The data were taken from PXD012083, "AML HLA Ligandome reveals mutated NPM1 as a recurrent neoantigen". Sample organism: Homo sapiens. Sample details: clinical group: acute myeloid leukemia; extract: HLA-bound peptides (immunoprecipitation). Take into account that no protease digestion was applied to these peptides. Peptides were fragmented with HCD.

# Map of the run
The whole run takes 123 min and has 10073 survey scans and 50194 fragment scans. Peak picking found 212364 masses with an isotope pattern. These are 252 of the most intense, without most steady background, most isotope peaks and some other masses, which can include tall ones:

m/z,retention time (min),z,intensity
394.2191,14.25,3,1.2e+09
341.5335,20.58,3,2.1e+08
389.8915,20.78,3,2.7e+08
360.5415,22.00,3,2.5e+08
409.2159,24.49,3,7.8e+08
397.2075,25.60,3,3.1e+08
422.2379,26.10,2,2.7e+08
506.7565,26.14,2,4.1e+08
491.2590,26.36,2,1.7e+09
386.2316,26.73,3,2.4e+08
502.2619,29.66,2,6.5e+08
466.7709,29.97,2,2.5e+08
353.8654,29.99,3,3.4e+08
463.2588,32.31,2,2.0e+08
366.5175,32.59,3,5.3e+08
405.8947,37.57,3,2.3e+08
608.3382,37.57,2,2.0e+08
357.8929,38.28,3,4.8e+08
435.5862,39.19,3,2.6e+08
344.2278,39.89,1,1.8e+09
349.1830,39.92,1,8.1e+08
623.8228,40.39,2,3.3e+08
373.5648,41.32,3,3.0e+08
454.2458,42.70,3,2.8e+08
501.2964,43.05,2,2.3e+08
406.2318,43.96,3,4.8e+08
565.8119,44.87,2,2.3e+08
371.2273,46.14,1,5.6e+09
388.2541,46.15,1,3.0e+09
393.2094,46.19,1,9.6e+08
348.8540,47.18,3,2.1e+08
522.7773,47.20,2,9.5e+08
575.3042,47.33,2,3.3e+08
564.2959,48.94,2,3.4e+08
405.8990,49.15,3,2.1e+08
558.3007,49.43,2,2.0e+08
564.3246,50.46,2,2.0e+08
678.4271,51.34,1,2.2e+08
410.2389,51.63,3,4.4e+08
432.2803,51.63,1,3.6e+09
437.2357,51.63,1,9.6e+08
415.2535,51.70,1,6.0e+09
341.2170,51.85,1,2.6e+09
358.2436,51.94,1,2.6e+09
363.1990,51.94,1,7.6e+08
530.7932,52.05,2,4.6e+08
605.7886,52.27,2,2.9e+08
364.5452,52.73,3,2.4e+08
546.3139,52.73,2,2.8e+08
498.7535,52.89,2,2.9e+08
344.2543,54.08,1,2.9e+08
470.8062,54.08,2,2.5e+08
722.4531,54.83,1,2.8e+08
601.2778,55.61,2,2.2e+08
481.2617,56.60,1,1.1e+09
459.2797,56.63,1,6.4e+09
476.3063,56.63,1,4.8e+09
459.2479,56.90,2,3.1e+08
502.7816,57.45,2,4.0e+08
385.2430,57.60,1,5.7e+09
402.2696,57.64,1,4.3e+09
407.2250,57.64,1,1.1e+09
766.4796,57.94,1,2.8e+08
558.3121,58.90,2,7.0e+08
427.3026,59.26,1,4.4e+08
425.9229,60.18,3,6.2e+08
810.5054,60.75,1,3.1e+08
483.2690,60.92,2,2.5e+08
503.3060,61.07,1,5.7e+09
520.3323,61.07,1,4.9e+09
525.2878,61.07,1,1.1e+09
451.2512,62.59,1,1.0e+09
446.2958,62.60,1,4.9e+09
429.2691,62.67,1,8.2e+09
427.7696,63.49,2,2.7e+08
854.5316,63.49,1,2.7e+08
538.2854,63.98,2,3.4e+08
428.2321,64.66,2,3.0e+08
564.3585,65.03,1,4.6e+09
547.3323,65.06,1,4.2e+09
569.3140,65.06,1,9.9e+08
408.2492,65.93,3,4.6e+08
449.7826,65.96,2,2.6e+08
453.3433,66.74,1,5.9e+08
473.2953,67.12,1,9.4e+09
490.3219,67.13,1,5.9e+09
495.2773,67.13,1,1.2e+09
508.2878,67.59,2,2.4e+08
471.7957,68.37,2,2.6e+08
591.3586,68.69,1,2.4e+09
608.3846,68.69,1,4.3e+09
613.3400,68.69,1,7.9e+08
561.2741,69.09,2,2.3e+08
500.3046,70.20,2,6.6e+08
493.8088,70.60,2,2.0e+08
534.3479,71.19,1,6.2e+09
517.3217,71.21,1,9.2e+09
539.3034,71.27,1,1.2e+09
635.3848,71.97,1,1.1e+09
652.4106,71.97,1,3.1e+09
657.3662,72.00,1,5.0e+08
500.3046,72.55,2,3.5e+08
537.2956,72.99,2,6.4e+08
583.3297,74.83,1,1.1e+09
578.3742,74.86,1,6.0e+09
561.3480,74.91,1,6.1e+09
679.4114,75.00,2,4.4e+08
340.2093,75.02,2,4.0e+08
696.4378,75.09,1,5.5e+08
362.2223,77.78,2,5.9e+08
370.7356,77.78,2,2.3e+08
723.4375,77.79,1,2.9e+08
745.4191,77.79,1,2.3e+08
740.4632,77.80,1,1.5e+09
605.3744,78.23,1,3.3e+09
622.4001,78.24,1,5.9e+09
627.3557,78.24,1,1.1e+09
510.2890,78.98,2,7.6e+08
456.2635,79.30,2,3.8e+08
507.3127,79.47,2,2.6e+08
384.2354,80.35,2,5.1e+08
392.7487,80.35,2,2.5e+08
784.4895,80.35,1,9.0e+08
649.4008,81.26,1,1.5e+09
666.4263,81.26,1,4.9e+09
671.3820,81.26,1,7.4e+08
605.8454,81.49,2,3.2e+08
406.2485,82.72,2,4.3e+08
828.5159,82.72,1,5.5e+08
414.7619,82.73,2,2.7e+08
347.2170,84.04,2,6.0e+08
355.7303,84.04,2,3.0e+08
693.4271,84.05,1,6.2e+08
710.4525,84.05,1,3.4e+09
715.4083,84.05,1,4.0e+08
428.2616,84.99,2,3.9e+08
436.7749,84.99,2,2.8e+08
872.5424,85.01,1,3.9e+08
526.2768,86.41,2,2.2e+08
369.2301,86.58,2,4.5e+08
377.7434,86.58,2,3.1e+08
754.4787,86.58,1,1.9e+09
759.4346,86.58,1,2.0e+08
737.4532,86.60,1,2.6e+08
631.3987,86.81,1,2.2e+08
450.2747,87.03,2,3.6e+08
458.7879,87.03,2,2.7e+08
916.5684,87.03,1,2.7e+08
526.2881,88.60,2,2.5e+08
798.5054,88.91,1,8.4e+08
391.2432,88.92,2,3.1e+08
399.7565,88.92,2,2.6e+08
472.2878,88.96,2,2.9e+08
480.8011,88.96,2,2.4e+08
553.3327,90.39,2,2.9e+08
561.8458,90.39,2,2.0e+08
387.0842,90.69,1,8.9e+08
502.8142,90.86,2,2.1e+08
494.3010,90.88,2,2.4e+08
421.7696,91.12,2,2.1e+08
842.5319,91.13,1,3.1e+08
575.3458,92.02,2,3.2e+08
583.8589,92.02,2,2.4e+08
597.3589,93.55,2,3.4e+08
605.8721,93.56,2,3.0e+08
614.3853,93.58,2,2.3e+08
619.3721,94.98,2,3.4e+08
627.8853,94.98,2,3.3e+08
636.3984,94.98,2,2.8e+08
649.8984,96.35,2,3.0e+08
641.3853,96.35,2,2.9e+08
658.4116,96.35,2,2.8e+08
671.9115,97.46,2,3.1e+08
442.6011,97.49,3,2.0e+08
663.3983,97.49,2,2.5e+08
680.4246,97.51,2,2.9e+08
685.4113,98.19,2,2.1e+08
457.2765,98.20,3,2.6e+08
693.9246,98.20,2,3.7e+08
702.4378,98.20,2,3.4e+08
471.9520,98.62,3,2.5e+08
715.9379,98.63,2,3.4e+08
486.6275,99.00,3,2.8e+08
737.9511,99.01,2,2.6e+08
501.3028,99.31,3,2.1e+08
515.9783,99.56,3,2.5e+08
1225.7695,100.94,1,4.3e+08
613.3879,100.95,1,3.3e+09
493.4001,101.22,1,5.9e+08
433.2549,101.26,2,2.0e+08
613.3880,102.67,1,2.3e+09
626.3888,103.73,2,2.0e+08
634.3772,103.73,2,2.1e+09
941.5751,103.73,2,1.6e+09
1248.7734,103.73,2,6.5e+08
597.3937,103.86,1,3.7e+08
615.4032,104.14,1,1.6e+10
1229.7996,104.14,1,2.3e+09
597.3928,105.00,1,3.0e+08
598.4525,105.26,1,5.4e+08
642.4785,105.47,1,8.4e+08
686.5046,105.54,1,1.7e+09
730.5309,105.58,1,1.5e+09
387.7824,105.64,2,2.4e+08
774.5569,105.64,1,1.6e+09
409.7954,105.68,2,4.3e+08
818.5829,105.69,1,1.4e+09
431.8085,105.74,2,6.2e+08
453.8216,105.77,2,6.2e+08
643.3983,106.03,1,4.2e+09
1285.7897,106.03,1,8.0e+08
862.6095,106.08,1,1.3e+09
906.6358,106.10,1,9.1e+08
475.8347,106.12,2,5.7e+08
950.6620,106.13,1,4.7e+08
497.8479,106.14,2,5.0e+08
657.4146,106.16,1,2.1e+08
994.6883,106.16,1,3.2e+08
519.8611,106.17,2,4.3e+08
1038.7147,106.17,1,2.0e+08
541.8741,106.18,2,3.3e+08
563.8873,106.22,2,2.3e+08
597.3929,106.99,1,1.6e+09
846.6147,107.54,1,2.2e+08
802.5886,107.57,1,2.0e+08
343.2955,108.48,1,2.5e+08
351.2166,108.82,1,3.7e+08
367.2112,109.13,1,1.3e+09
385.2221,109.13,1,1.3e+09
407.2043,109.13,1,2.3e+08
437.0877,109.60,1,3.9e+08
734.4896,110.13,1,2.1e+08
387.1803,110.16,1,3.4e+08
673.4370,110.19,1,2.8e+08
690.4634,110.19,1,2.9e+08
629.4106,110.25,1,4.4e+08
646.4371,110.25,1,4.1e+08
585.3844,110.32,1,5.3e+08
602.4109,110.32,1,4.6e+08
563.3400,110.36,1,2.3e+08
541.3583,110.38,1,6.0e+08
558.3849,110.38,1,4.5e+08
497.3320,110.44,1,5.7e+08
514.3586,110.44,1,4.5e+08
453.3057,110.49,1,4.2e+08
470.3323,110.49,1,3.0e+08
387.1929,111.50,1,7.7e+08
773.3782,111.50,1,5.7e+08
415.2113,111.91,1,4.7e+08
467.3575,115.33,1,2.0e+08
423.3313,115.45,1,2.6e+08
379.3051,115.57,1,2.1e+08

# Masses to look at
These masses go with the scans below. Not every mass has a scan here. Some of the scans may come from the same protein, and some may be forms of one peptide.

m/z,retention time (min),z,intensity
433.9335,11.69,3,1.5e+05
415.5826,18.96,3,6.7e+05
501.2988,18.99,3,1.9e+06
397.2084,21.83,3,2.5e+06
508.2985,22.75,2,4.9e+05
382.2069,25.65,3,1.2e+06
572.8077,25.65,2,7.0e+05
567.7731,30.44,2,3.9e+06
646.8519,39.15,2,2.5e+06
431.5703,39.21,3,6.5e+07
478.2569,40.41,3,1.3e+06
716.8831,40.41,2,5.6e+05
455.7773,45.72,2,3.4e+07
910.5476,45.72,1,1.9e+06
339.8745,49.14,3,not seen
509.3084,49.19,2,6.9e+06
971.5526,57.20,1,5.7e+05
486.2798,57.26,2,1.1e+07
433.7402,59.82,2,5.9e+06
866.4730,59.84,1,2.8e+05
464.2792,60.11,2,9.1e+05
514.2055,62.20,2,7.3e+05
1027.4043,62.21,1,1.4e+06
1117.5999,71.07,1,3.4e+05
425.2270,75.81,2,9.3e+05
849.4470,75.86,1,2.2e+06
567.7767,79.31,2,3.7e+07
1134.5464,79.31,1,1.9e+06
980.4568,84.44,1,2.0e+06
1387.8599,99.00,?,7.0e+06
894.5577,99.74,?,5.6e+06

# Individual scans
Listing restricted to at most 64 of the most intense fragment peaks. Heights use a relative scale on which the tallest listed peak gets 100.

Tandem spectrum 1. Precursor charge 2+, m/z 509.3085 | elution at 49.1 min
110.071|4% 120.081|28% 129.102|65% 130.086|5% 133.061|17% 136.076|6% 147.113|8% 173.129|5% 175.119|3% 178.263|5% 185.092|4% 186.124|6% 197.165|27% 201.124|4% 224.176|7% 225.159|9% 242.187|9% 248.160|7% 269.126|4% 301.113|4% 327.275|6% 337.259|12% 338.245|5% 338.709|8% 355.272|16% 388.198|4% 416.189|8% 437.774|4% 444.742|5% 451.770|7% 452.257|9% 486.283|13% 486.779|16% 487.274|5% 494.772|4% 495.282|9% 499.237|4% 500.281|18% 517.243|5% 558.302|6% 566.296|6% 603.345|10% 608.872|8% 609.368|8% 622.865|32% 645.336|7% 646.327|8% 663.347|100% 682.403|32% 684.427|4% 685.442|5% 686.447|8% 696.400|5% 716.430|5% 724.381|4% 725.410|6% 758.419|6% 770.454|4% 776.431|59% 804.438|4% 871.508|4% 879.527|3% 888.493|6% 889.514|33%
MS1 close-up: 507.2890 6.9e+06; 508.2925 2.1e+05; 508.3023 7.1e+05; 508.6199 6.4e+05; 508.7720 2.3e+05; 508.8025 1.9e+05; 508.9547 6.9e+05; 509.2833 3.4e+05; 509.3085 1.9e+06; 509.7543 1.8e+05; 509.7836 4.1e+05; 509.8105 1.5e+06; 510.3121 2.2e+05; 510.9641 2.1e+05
Putative peptide: KLLPNGFTK
ID confidence: 99%
From: Box C/D snoRNA protein 1 (ZNHIT6, Q9NWK9)
Annotation: 120.081 Imm-F; 129.102 y1-H2O; 130.086 y1-NH3; 147.113 y1; 224.176 b2-H2O; 225.159 b2-NH3; 242.187 b2; 248.160 y2; 269.126 internal PNG; 327.275 a3; 337.259 b3-H2O; 338.245 b3-NH3; 355.272 b3; 452.257 y4; 517.243 internal PNGFT; 566.296 y5; 645.336 y6-H2O; 646.327 y6-NH3; 663.347 y6; 758.419 y7-H2O; 770.454 b7; 776.431 y7; 871.508 b8; 889.514 y8

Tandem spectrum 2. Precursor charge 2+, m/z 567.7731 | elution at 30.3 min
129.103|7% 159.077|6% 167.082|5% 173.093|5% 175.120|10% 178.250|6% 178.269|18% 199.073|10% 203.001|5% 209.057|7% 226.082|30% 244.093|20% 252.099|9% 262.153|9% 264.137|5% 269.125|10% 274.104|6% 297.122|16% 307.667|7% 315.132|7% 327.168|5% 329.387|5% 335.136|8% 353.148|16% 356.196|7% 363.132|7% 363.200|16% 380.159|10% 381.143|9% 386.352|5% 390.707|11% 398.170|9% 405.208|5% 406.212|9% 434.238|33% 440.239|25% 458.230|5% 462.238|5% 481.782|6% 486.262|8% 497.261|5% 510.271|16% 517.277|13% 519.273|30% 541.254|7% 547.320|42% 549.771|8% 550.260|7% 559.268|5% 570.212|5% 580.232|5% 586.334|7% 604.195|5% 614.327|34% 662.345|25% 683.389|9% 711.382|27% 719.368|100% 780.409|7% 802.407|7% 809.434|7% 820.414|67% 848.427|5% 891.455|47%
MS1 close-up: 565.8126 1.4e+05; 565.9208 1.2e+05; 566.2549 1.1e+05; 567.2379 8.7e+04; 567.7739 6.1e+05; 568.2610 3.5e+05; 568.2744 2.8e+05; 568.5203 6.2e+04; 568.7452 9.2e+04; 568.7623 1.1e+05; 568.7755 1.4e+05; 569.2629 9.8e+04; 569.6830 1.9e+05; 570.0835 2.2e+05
Putative peptide: ENATGDLATSR
ID confidence: 99%
From: Kunitz-type protease inhibitor 2 (SPINT2, O43291)
Annotation: 159.077 internal TG; 173.093 internal AT; 175.120 y1; 226.082 b2-H2O; 244.093 b2; 262.153 y2; 274.104 internal TGD; 297.122 b3-H2O; 315.132 b3; 363.200 y3; 398.170 b4-H2O; 434.238 y4; 547.320 y5; 559.268 parent-NH3^2; 570.212 b6-H2O; 662.345 y6; 719.368 y7; 802.407 y8-H2O; 820.414 y8; 891.455 y9

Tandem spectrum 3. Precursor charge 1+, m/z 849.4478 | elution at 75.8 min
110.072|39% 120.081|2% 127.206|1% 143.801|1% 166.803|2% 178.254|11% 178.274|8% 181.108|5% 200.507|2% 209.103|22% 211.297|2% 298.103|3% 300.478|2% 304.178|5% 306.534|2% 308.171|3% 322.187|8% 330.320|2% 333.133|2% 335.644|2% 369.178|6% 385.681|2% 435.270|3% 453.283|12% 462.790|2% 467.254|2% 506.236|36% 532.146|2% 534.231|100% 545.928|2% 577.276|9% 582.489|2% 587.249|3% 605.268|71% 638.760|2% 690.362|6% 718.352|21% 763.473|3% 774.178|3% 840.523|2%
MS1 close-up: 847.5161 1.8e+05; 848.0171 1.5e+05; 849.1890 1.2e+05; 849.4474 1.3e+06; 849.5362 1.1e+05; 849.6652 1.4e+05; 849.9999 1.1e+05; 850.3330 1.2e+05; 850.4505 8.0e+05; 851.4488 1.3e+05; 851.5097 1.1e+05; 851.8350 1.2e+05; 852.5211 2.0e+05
Putative peptide: [Gln->pyro-Glu]-QDAVHAIL
ID confidence: 98%
From: Uncharacterized protein C3orf38 (C3orf38, Q5JPI3)
Annotation: 110.072 Imm-H; 181.108 internal HA-CO; 209.103 internal HA; 298.103 b3; 308.171 internal AVH; 322.187 internal HAI; 435.270 y4-H2O; 453.283 y4; 506.236 a5; 534.231 b5; 577.276 a6; 605.268 b6; 690.362 a7; 718.352 b7

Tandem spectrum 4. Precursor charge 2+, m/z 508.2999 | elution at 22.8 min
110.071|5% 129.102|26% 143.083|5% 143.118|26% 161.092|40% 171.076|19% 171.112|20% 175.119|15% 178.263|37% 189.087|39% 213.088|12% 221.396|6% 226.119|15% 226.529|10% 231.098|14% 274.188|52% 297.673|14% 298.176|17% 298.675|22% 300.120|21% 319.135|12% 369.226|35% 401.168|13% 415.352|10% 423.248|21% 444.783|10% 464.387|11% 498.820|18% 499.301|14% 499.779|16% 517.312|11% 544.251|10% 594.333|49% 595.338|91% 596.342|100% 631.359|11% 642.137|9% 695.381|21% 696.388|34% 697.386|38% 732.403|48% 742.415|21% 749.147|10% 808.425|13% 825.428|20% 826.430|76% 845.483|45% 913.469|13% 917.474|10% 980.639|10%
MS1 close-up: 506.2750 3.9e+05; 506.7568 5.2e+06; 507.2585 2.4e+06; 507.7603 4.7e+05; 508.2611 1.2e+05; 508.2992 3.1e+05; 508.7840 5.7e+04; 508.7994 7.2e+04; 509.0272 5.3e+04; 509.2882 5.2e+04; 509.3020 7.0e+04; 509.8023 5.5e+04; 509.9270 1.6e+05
Putative peptide: AVITNKDVR
ID confidence: 99%
From: Eukaryotic translation initiation factor 3 subunit E (EIF3E, P60228)
Annotation: 143.118 a2; 171.112 b2; 175.119 y1; 274.188 y2; 423.248 y7^2; 499.301 parent-H2O^2; 499.779 parent-NH3^2; 517.312 y4; 631.359 y5; 732.403 y6; 742.415 b7; 845.483 y7

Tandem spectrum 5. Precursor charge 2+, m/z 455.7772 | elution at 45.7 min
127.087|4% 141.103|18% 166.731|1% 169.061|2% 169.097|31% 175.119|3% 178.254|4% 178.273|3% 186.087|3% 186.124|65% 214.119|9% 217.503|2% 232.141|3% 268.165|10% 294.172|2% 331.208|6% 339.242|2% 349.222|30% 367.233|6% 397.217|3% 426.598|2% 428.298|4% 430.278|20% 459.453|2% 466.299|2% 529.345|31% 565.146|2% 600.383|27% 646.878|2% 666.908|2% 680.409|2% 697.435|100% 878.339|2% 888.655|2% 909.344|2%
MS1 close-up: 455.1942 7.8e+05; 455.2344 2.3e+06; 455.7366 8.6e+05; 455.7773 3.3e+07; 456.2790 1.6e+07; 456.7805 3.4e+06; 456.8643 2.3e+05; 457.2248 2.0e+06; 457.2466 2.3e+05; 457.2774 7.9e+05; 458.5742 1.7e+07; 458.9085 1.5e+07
Putative peptide: NVPAVVVGR
ID confidence: 99%
From: Mannose-P-dolichol utilization defect 1 protein (MPDU1, O75352)
Annotation: 141.103 internal PA-CO; 169.097 internal PA; 175.119 y1; 186.124 a2; 214.119 b2; 232.141 y2; 268.165 internal VPA; 331.208 y3; 349.222 y7^2; 367.233 internal VPAV; 430.278 y4; 466.299 internal PAVVV; 529.345 y5; 600.383 y6; 680.409 y7-NH3; 697.435 y7

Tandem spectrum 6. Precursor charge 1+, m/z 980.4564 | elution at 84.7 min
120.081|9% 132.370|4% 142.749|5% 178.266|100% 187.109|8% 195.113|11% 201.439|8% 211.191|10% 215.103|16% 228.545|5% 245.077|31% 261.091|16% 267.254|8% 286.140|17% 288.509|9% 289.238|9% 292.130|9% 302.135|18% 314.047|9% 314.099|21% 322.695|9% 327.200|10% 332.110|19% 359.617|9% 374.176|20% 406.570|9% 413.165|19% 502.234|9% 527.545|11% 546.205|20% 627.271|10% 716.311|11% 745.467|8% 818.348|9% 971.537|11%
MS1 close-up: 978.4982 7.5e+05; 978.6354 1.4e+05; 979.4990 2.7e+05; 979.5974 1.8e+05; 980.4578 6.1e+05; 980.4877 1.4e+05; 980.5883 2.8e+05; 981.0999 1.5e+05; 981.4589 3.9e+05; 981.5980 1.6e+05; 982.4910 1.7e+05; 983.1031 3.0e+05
Putative peptide: DESVDVAVF
ID confidence: 90%
From: Ribosomal RNA-processing protein 8 (RRP8, O43159)
Annotation: 120.081 Imm-F; 245.077 b2; 286.140 internal DVA; 302.135 internal SVD; 332.110 b3; 413.165 b4-H2O; 546.205 b5; 627.271 b6-H2O; 716.311 b7

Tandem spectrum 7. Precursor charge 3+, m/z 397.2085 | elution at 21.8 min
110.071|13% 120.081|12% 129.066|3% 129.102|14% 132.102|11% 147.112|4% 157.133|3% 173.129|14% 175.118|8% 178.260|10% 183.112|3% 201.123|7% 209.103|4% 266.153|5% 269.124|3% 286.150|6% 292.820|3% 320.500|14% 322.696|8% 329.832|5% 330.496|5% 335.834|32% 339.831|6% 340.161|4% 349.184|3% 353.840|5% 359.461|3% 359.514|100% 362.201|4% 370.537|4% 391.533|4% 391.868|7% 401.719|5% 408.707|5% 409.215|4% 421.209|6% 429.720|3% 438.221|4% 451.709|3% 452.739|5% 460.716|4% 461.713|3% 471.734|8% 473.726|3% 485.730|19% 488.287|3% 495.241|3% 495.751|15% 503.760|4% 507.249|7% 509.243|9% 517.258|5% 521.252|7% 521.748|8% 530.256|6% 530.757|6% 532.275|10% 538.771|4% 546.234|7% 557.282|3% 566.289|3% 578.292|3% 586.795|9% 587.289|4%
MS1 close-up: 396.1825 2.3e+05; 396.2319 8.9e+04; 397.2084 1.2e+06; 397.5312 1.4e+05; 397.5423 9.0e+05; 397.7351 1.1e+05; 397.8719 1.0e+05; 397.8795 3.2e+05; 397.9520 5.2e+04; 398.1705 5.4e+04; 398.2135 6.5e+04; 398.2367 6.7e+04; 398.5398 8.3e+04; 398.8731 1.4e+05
Putative peptide: REMERREAL
ID confidence: 99%
From: Coiled-coil domain-containing protein 6 (CCDC6, Q16204)
Annotation: 132.102 y1; 209.103 b3^2; 269.124 b2-NH3; 286.150 b2; 322.696 y5^2; 391.533 parent-NH3^3; 421.209 b6-NH3^2; 429.720 b6^2; 452.739 y7^2; 485.730 b7-NH3^2; 488.287 y4; 517.258 y8^2; 521.252 b8-NH3^2; 546.234 b4

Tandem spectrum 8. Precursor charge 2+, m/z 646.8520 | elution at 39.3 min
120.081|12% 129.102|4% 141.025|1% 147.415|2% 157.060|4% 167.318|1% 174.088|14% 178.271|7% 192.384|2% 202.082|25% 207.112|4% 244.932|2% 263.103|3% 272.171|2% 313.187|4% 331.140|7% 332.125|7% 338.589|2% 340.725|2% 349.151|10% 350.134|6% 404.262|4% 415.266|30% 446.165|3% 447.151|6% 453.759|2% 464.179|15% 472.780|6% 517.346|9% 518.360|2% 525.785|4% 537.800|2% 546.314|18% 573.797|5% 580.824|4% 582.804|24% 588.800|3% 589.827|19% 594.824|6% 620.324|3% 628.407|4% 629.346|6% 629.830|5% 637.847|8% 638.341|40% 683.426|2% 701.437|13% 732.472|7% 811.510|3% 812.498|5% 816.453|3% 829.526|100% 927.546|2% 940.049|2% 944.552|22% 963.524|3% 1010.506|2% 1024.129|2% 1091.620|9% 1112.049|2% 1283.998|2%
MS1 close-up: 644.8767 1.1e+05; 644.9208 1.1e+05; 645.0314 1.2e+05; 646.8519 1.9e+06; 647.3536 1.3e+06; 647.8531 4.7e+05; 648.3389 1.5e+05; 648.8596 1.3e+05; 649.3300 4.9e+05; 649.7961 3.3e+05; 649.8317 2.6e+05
Putative peptide: NSFDPSKITRK
ID confidence: 99%
From: Centromere protein R (ITGB3BP, Q13352)
Annotation: 120.081 Imm-F; 129.102 y1-H2O; 174.088 a2; 202.082 b2; 263.103 internal FD; 313.187 internal PSK; 331.140 b3-H2O; 332.125 b3-NH3; 349.151 b3; 350.134 internal SFD; 404.262 y3; 415.266 y7^2; 446.165 b4-H2O; 447.151 b4-NH3; 464.179 b4; 472.780 y8^2; 517.346 y4; 537.800 y9-NH3^2; 546.314 y9^2; 573.797 b10^2; 580.824 y10-H2O^2; 589.827 y10^2; 637.847 parent-H2O^2; 638.341 parent-NH3^2; 732.472 y6; 811.510 y7-H2O; 812.498 y7-NH3; 829.526 y7; 944.552 y8; 1091.620 y9

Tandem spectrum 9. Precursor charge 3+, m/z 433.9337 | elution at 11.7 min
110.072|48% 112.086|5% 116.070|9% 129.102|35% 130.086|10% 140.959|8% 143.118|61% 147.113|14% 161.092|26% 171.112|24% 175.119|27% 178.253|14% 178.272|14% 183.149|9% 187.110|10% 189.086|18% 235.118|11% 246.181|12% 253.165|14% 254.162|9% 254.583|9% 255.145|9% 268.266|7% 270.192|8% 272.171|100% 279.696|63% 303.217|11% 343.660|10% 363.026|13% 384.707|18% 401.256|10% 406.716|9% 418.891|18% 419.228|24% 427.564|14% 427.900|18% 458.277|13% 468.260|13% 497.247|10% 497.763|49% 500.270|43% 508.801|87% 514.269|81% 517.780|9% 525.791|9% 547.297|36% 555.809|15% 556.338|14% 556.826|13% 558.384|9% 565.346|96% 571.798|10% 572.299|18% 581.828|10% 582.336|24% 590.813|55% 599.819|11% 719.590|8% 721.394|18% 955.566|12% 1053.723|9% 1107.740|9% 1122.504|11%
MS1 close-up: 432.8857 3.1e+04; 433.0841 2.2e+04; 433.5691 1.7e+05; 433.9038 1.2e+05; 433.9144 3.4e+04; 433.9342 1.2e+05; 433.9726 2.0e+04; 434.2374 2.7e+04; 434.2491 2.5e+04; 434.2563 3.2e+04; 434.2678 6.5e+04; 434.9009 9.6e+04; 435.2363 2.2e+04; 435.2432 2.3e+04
Relative to scan 4, this peptide measures about 284.19 Da heavier. The peaks in common include scan 4's b2 and y1. Moved by the same mass, divided by the ion's charge: that scan's y2 to 558.384 (y4 here), y7^2 to 565.346 (y9^2 here).
Putative peptide: AVITNKDVRKR
ID confidence: 99%
From: Eukaryotic translation initiation factor 3 subunit E (EIF3E, P60228)
Annotation: 112.086 Imm-R-NH3; 143.118 a2; 171.112 b2; 175.119 y1; 279.696 y4^2; 303.217 y2; 401.256 y6^2; 458.277 y7^2; 508.801 y8^2; 556.338 y9-H2O^2; 556.826 y9-NH3^2; 558.384 y4; 565.346 y9^2

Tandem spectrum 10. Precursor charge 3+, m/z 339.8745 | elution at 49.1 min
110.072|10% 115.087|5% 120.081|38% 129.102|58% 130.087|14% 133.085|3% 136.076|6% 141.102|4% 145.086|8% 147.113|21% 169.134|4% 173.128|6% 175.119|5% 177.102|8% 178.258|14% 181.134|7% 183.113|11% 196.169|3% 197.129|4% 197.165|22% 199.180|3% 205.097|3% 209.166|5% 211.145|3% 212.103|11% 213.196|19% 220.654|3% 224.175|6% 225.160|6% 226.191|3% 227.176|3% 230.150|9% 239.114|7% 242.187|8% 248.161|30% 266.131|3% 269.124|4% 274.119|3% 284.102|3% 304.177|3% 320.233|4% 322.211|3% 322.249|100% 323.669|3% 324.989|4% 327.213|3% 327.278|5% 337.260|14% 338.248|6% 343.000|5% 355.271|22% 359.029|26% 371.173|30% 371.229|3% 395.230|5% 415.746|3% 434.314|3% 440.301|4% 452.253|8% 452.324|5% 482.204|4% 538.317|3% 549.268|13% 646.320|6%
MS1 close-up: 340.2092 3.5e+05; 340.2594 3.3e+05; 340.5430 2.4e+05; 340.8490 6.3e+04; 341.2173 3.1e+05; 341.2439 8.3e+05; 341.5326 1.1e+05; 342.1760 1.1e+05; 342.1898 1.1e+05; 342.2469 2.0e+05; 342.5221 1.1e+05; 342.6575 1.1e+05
The same neutral mass as scan 1, at another charge and at about the same time. Shared peaks include that scan's b2, b3, y1, y2 and y4.
Putative peptide: KLLPNGFTK
ID confidence: 99%
From: Box C/D snoRNA protein 1 (ZNHIT6, Q9NWK9)
Annotation: 120.081 Imm-F; 129.102 y1-H2O; 130.087 y1-NH3; 147.113 y1; 169.134 b3-H2O^2; 224.175 b2-H2O; 225.160 b2-NH3; 230.150 y2-H2O; 242.187 b2; 248.161 y2; 269.124 internal PNG; 327.278 a3; 337.260 b3-H2O; 338.248 b3-NH3; 355.271 b3; 395.230 y3; 434.314 b4-H2O; 452.253 y4; 452.324 b4; 549.268 y5-NH3; 646.320 y6-NH3

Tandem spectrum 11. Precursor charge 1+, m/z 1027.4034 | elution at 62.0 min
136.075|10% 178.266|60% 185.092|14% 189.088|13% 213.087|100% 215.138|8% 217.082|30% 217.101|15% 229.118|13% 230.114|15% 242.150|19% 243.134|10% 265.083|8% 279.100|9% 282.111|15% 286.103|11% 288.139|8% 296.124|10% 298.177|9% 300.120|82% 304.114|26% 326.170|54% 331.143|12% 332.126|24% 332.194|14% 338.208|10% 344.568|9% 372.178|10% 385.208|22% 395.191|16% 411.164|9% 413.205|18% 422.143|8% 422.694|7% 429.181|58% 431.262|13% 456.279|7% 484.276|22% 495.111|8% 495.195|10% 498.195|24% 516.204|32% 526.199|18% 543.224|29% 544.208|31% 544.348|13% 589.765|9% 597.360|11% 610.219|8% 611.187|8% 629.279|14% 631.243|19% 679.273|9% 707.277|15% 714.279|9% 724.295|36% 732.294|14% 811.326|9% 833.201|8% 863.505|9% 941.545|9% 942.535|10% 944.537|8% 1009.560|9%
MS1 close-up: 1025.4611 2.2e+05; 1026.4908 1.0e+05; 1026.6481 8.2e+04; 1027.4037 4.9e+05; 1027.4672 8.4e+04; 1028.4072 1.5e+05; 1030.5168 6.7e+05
Putative peptide: SESPDLCNY
ID confidence: 99%
From: Membrane-spanning 4-domains subfamily A member 3 (MS4A3, Q96HJ5)
Annotation: 136.075 Imm-Y; 189.088 a2; 217.082 b2; 296.124 y2; 304.114 b3; 495.195 y4-NH3; 610.219 y5-NH3; 629.279 b6; 707.277 y6-NH3; 714.279 b7-H2O; 724.295 y6; 732.294 b7; 811.326 y7

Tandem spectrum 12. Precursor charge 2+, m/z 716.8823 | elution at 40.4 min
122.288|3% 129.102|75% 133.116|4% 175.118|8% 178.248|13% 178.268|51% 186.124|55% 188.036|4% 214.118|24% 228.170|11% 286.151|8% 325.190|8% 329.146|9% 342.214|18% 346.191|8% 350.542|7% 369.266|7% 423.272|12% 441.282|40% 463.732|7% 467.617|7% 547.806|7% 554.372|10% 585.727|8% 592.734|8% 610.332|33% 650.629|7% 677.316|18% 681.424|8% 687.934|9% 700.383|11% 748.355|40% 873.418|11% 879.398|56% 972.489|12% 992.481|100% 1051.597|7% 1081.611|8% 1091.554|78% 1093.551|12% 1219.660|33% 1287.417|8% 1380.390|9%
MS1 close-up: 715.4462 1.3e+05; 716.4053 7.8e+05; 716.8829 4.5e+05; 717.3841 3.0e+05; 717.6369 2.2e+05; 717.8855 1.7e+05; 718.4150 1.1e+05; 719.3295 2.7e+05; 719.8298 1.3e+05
Putative peptide: NVKVIMATNRADT
ID confidence: 98%
From: 26S proteasome regulatory subunit 6B (PSMC4, P43686)
Annotation: 186.124 a2; 214.118 b2; 228.170 internal VK; 325.190 b3-NH3; 342.214 b3; 423.272 b4-H2O; 441.282 b4; 554.372 b5; 610.332 y11^2; 677.316 y6; 748.355 y7; 879.398 y8; 992.481 y9; 1091.554 y10; 1219.660 y11

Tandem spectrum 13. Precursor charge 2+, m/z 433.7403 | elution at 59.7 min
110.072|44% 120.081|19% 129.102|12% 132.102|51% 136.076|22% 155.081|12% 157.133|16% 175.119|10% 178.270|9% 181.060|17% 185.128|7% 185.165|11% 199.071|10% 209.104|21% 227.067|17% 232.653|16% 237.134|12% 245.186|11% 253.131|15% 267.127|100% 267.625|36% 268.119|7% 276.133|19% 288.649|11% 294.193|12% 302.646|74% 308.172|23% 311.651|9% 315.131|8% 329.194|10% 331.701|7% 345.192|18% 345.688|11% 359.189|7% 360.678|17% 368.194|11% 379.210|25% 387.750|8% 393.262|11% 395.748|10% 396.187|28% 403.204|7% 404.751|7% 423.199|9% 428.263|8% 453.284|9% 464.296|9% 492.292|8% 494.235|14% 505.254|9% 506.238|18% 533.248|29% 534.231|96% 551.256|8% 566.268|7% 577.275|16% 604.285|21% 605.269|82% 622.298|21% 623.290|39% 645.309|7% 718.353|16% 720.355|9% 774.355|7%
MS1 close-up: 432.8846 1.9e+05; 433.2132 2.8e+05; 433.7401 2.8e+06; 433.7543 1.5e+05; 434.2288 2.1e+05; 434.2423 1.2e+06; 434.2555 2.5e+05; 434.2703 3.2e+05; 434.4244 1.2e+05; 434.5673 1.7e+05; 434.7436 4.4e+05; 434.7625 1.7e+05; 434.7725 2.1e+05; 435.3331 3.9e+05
Compared with scan 3, the neutral mass is about 17.03 Da heavier. The peaks in common include that scan's y4. Shifted by that mass: that scan's b3 to 315.131, b5 to 551.256, b6 to 622.298.
Putative peptide: QDAVHAIL
ID confidence: 95%
From: Uncharacterized protein C3orf38 (C3orf38, Q5JPI3)
Annotation: 110.072 Imm-H; 132.102 y1; 157.133 internal AI-CO; 185.128 internal AI; 209.104 internal HA; 227.067 b2-NH3; 237.134 internal VH; 245.186 y2; 267.127 b5-H2O^2; 276.133 b5^2; 302.646 b6-H2O^2; 308.172 internal AVH; 311.651 b6^2; 315.131 b3; 359.189 b7-H2O^2; 368.194 b7^2; 379.210 internal AVHA; 396.187 b4-H2O; 423.199 internal DAVH; 453.284 y4; 533.248 b5-H2O; 534.231 b5-NH3; 551.256 b5; 604.285 b6-H2O; 605.269 b6-NH3; 622.298 b6; 718.353 b7-NH3

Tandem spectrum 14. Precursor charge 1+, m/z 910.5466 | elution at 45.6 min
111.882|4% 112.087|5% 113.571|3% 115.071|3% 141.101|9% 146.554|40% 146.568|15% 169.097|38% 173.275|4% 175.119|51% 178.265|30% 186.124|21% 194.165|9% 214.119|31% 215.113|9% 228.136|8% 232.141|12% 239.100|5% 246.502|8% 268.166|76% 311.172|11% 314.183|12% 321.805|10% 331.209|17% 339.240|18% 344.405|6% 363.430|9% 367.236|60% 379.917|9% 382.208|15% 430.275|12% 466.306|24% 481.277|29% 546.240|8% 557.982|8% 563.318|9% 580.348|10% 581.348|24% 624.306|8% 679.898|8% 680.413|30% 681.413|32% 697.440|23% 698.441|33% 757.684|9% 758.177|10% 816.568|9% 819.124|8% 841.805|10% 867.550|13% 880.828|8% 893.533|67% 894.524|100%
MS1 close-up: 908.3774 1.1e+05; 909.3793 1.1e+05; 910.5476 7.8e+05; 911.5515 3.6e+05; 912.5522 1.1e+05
The same neutral mass as scan 5, in a different charge state and at about the same time. The peaks in common include scan 5's b2, y1, y2, y3, y4 and y7.
Putative peptide: NVPAVVVGR
ID confidence: 99%
From: Mannose-P-dolichol utilization defect 1 protein (MPDU1, O75352)
Annotation: 112.087 Imm-R-NH3; 175.119 y1; 186.124 a2; 214.119 b2; 232.141 y2; 268.166 internal VPA; 311.172 b3; 331.209 y3; 367.236 internal VPAV; 382.208 b4; 430.275 y4; 466.306 internal PAVVV; 481.277 b5; 563.318 b6-NH3; 580.348 b6; 680.413 y7-NH3; 697.440 y7; 893.533 parent-NH3

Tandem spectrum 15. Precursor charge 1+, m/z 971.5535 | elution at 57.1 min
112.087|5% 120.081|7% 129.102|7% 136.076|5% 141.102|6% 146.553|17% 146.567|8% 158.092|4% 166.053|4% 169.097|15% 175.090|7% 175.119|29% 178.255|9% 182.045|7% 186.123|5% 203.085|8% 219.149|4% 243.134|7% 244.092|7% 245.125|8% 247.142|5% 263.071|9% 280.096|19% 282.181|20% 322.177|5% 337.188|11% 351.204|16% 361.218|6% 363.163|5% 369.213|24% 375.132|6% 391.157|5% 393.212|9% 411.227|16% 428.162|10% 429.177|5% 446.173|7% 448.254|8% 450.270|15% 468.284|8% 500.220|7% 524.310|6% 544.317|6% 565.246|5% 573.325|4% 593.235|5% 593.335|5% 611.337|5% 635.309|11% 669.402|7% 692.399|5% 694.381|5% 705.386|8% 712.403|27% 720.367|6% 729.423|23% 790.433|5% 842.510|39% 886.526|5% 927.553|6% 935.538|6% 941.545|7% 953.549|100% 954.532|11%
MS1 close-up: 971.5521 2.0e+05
Putative peptide: EIPALSVSR
ID confidence: 99%
From: 26S proteasome regulatory subunit 6B (PSMC4, P43686)
Annotation: 112.087 Imm-R-NH3; 141.102 internal PA-CO; 169.097 internal PA; 175.119 y1; 243.134 b2; 282.181 internal IPA; 361.218 y3; 369.213 internal PALS; 393.212 b4-H2O; 411.227 b4; 448.254 y4; 468.284 internal PALSV; 524.310 b5; 544.317 y5-NH3; 593.335 b6-H2O; 611.337 b6; 692.399 b7-H2O; 712.403 y7-NH3; 729.423 y7; 842.510 y8; 953.549 parent-H2O; 954.532 parent-NH3

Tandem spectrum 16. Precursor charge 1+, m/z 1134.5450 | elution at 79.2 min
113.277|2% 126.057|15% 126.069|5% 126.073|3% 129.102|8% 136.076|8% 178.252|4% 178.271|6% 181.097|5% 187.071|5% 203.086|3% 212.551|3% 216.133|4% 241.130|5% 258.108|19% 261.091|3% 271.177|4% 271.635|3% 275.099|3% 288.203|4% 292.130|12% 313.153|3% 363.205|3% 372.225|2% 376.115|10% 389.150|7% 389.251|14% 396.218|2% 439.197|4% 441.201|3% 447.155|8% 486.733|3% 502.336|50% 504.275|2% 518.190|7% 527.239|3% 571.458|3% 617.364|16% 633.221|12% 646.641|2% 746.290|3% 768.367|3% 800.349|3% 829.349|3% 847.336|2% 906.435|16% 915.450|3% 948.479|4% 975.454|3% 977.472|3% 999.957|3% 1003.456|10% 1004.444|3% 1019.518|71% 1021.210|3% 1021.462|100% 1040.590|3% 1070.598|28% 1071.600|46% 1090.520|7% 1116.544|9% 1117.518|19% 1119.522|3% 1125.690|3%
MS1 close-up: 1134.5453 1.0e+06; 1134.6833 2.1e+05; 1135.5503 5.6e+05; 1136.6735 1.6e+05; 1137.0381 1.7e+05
Putative peptide: DAAMEDLTRL
ID confidence: 99%
From: Eukaryotic translation initiation factor 3 subunit E (EIF3E, P60228)
Annotation: 187.071 b2; 203.086 internal AM; 258.108 b3; 261.091 internal ME; 288.203 y2; 376.115 internal MED; 389.150 b4; 389.251 y3; 447.155 internal AMED; 502.336 y4; 518.190 b5; 617.364 y5; 633.221 b6; 746.290 b7; 829.349 b8-H2O; 847.336 b8; 948.479 y8; 975.454 a9; 1003.456 b9; 1019.518 y9; 1116.544 parent-H2O; 1117.518 parent-NH3

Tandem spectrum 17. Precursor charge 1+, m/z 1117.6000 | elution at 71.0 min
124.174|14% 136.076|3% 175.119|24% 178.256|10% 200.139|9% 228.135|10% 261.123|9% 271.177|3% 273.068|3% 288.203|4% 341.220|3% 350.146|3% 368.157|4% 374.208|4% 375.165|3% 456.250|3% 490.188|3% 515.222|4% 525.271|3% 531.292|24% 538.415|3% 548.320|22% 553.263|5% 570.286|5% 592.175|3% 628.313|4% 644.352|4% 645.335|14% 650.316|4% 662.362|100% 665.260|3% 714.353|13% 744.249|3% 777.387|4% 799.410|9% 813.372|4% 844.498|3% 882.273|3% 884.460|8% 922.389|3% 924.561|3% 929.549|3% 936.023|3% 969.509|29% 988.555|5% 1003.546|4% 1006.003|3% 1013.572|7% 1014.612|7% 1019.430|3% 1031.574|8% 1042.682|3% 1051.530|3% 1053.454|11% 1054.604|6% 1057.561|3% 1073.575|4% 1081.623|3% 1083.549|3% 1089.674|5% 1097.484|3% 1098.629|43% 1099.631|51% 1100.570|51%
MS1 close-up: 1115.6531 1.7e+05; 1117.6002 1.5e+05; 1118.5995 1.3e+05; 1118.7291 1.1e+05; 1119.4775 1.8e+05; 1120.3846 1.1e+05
Putative peptide: NIIDNPYLR
ID confidence: 99%
From: Transcription initiation factor TFIID subunit 8 (TAF8, Q7Z7C8)
Annotation: 136.076 Imm-Y; 175.119 y1; 200.139 a2; 228.135 b2; 261.123 internal PY; 288.203 y2; 341.220 b3; 374.208 internal PYL; 375.165 internal NPY; 456.250 b4; 531.292 y4-NH3; 548.320 y4; 553.263 b5-NH3; 570.286 b5; 645.335 y5-NH3; 650.316 b6-NH3; 662.362 y5; 777.387 y6; 813.372 b7-NH3; 1003.546 y8; 1100.570 parent-NH3

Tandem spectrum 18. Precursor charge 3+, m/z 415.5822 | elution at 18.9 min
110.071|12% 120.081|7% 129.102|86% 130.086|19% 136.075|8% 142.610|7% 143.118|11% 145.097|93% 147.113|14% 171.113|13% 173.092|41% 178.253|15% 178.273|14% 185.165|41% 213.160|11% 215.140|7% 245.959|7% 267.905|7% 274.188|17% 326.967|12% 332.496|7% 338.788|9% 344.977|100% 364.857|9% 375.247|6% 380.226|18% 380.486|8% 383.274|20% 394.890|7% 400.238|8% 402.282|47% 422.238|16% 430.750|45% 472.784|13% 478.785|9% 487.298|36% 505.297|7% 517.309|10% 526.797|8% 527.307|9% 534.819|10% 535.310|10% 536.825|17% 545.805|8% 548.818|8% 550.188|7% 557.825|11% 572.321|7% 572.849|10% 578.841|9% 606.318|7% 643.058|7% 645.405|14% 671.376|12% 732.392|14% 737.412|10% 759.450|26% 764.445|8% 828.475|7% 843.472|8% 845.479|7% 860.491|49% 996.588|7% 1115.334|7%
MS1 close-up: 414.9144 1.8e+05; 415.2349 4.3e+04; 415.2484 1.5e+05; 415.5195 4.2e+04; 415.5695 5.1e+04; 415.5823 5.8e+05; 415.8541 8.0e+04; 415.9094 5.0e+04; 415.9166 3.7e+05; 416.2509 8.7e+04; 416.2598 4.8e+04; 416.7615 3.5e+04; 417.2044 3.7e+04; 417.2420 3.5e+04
Putative peptide: TAVITNKDVRK
ID confidence: 99%
From: Eukaryotic translation initiation factor 3 subunit E (EIF3E, P60228)
Annotation: 129.102 y1-H2O; 130.086 y1-NH3; 143.118 internal AV-CO; 145.097 a2; 147.113 y1; 171.113 internal AV; 173.092 b2; 185.165 internal VI-CO; 213.160 internal VI; 215.140 internal IT; 380.226 y6^2; 402.282 y3; 422.238 b8^2; 430.750 y7^2; 478.785 y8-NH3^2; 487.298 y8^2; 517.309 y4; 536.825 y9^2; 645.405 y5; 759.450 y6; 860.491 y7

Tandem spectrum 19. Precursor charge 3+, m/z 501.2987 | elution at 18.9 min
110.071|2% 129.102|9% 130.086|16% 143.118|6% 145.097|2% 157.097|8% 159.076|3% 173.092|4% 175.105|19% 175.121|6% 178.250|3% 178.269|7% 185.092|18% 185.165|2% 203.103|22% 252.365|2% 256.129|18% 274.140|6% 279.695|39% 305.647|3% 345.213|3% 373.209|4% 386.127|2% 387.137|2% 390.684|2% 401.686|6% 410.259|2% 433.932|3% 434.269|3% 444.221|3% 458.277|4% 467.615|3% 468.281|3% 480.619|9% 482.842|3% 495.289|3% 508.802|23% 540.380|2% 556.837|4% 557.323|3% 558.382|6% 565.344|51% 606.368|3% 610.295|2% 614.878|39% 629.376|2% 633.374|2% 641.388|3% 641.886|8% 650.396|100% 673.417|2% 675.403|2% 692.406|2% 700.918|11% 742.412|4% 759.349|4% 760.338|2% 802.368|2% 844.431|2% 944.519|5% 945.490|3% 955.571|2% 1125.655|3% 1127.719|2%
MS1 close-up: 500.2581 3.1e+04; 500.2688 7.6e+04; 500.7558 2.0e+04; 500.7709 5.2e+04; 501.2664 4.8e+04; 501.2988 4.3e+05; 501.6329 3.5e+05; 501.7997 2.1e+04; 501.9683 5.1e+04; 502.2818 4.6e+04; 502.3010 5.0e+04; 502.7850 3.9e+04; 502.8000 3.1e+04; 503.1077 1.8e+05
Compared with scan 9, this peptide measures about 202.10 Da heavier. Recurring here: scan 9's y1, y4, y4^2, y7^2, y8^2 and y9^2. Moved by the same mass: scan 9's b2 to 373.209 (b4 here).
Putative peptide: TTAVITNKDVRKR
ID confidence: 99%
From: Eukaryotic translation initiation factor 3 subunit E (EIF3E, P60228)
Annotation: 145.097 internal TA-CO; 173.092 internal TA; 175.105 a2; 175.121 y1; 185.092 b2-H2O; 203.103 b2; 256.129 b3-H2O; 274.140 b3; 279.695 y4^2; 345.213 a4; 373.209 b4; 433.932 y11^3; 434.269 y11^3 M+1; 458.277 y7^2; 467.615 y12^3; 468.281 b5-H2O; 508.802 y8^2; 558.382 y4; 565.344 y9^2; 606.368 y10-NH3^2; 614.878 y10^2; 641.388 y11-H2O^2; 641.886 y11-NH3^2; 650.396 y11^2; 673.417 y5; 692.406 y12-NH3^2; 700.918 y12^2

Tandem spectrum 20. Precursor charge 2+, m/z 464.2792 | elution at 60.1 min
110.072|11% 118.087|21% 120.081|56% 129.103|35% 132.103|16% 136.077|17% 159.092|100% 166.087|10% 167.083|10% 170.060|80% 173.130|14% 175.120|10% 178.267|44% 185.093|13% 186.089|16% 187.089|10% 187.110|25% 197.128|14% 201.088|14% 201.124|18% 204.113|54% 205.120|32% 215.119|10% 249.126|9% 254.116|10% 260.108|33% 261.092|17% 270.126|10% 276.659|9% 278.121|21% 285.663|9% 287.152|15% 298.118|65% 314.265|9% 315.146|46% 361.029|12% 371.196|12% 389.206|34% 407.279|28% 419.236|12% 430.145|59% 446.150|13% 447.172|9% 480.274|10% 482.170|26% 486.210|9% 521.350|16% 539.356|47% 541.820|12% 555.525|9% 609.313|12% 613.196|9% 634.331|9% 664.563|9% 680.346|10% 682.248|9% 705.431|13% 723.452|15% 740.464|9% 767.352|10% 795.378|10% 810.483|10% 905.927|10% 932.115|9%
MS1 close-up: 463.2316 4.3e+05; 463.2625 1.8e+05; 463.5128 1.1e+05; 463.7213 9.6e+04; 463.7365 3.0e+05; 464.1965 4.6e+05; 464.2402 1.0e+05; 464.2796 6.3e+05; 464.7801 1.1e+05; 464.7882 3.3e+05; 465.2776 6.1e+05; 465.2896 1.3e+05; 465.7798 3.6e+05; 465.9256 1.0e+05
Putative peptide: KSLPLPSSV
ID confidence: 90%
From: Centromere protein M (CENPM, Q9NSP4)
Annotation: 118.087 y1; 187.110 y2-H2O; 205.120 y2; 371.196 y4-H2O; 389.206 y4; 521.350 b5-H2O; 539.356 b5; 705.431 b7-H2O; 723.452 b7; 810.483 b8

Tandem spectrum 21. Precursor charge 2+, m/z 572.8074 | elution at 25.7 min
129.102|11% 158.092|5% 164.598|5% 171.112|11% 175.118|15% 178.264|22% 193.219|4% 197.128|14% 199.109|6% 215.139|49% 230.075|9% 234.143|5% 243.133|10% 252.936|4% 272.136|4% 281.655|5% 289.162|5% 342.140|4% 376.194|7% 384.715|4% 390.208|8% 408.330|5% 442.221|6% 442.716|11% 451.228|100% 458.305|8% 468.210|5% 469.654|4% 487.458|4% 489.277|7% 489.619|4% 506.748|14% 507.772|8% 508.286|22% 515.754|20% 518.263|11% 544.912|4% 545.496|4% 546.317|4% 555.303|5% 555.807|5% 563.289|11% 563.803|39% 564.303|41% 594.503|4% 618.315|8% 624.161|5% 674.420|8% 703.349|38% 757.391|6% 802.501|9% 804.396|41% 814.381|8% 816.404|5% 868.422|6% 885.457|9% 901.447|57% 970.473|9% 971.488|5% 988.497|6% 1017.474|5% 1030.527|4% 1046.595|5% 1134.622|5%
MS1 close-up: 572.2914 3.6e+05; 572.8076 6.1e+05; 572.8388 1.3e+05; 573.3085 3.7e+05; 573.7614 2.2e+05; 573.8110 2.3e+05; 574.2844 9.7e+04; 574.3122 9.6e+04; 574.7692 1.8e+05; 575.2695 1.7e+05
Putative peptide: ELQREISNR
ID confidence: 99%
From: Phosphatidylinositol-3,5-bisphosphate 3-phosphatase MTMR2 (MTMR2, Q13614)
Annotation: 158.092 y1-NH3; 175.118 y1; 215.139 a2; 243.133 b2; 272.136 y2-NH3; 289.162 y2; 376.194 y3; 489.277 y4; 508.286 y8^2; 563.803 parent-H2O^2; 564.303 parent-H2O^2 M+1; 618.315 y5; 757.391 y6-NH3; 885.457 y7-NH3

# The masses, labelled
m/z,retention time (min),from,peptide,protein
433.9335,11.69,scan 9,AVITNKDVRKR,EIF3E
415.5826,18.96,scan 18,TAVITNKDVRK,EIF3E
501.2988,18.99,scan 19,TTAVITNKDVRKR,EIF3E
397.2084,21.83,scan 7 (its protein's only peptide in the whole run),REMERREAL,CCDC6 (rests on one peptide)
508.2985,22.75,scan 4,AVITNKDVR,EIF3E
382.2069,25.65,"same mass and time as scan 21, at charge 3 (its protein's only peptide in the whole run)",ELQREISNR,MTMR2 (rests on one peptide)
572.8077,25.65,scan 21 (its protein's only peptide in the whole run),ELQREISNR,MTMR2 (rests on one peptide)
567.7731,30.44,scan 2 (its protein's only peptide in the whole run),ENATGDLATSR,SPINT2 (rests on one peptide)
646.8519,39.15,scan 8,NSFDPSKITRK,ITGB3BP
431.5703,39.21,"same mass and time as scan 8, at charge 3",NSFDPSKITRK,ITGB3BP
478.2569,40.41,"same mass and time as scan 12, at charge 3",NVKVIMATNRADT,PSMC4
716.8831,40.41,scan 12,NVKVIMATNRADT,PSMC4
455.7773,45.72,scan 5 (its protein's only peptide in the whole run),NVPAVVVGR,MPDU1 (rests on one peptide)
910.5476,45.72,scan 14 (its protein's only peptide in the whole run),NVPAVVVGR,MPDU1 (rests on one peptide)
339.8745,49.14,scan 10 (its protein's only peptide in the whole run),KLLPNGFTK,ZNHIT6 (rests on one peptide)
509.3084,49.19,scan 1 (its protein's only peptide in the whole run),KLLPNGFTK,ZNHIT6 (rests on one peptide)
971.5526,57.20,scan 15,EIPALSVSR,PSMC4
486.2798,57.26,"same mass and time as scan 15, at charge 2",EIPALSVSR,PSMC4
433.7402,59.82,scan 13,QDAVHAIL,C3orf38
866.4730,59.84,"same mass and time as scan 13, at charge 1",QDAVHAIL,C3orf38
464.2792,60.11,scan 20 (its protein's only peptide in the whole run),KSLPLPSSV,CENPM (rests on one peptide)
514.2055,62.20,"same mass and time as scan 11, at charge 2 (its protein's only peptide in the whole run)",SESPDLCNY,MS4A3 (rests on one peptide)
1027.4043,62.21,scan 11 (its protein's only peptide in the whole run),SESPDLCNY,MS4A3 (rests on one peptide)
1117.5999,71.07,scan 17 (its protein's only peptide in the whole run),NIIDNPYLR,TAF8 (rests on one peptide)
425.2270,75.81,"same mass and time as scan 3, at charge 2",[Gln->pyro-Glu]-QDAVHAIL,C3orf38
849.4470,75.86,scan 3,[Gln->pyro-Glu]-QDAVHAIL,C3orf38
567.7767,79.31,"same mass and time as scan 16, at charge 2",DAAMEDLTRL,EIF3E
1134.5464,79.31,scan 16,DAAMEDLTRL,EIF3E
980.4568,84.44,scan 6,DESVDVAVF,RRP8
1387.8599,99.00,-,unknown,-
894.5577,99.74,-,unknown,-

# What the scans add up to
- Scans 4, 9, 16, 18 and 19: 5 peptides of Eukaryotic translation initiation factor 3 subunit E (EIF3E, P60228). These scans cover residues 183-192 and 258-270 of its 445 residues.
- Scans 12 and 15: 2 peptides of 26S proteasome regulatory subunit 6B (PSMC4, P43686). These scans cover residues 14-22 and 304-316 of its 418 residues.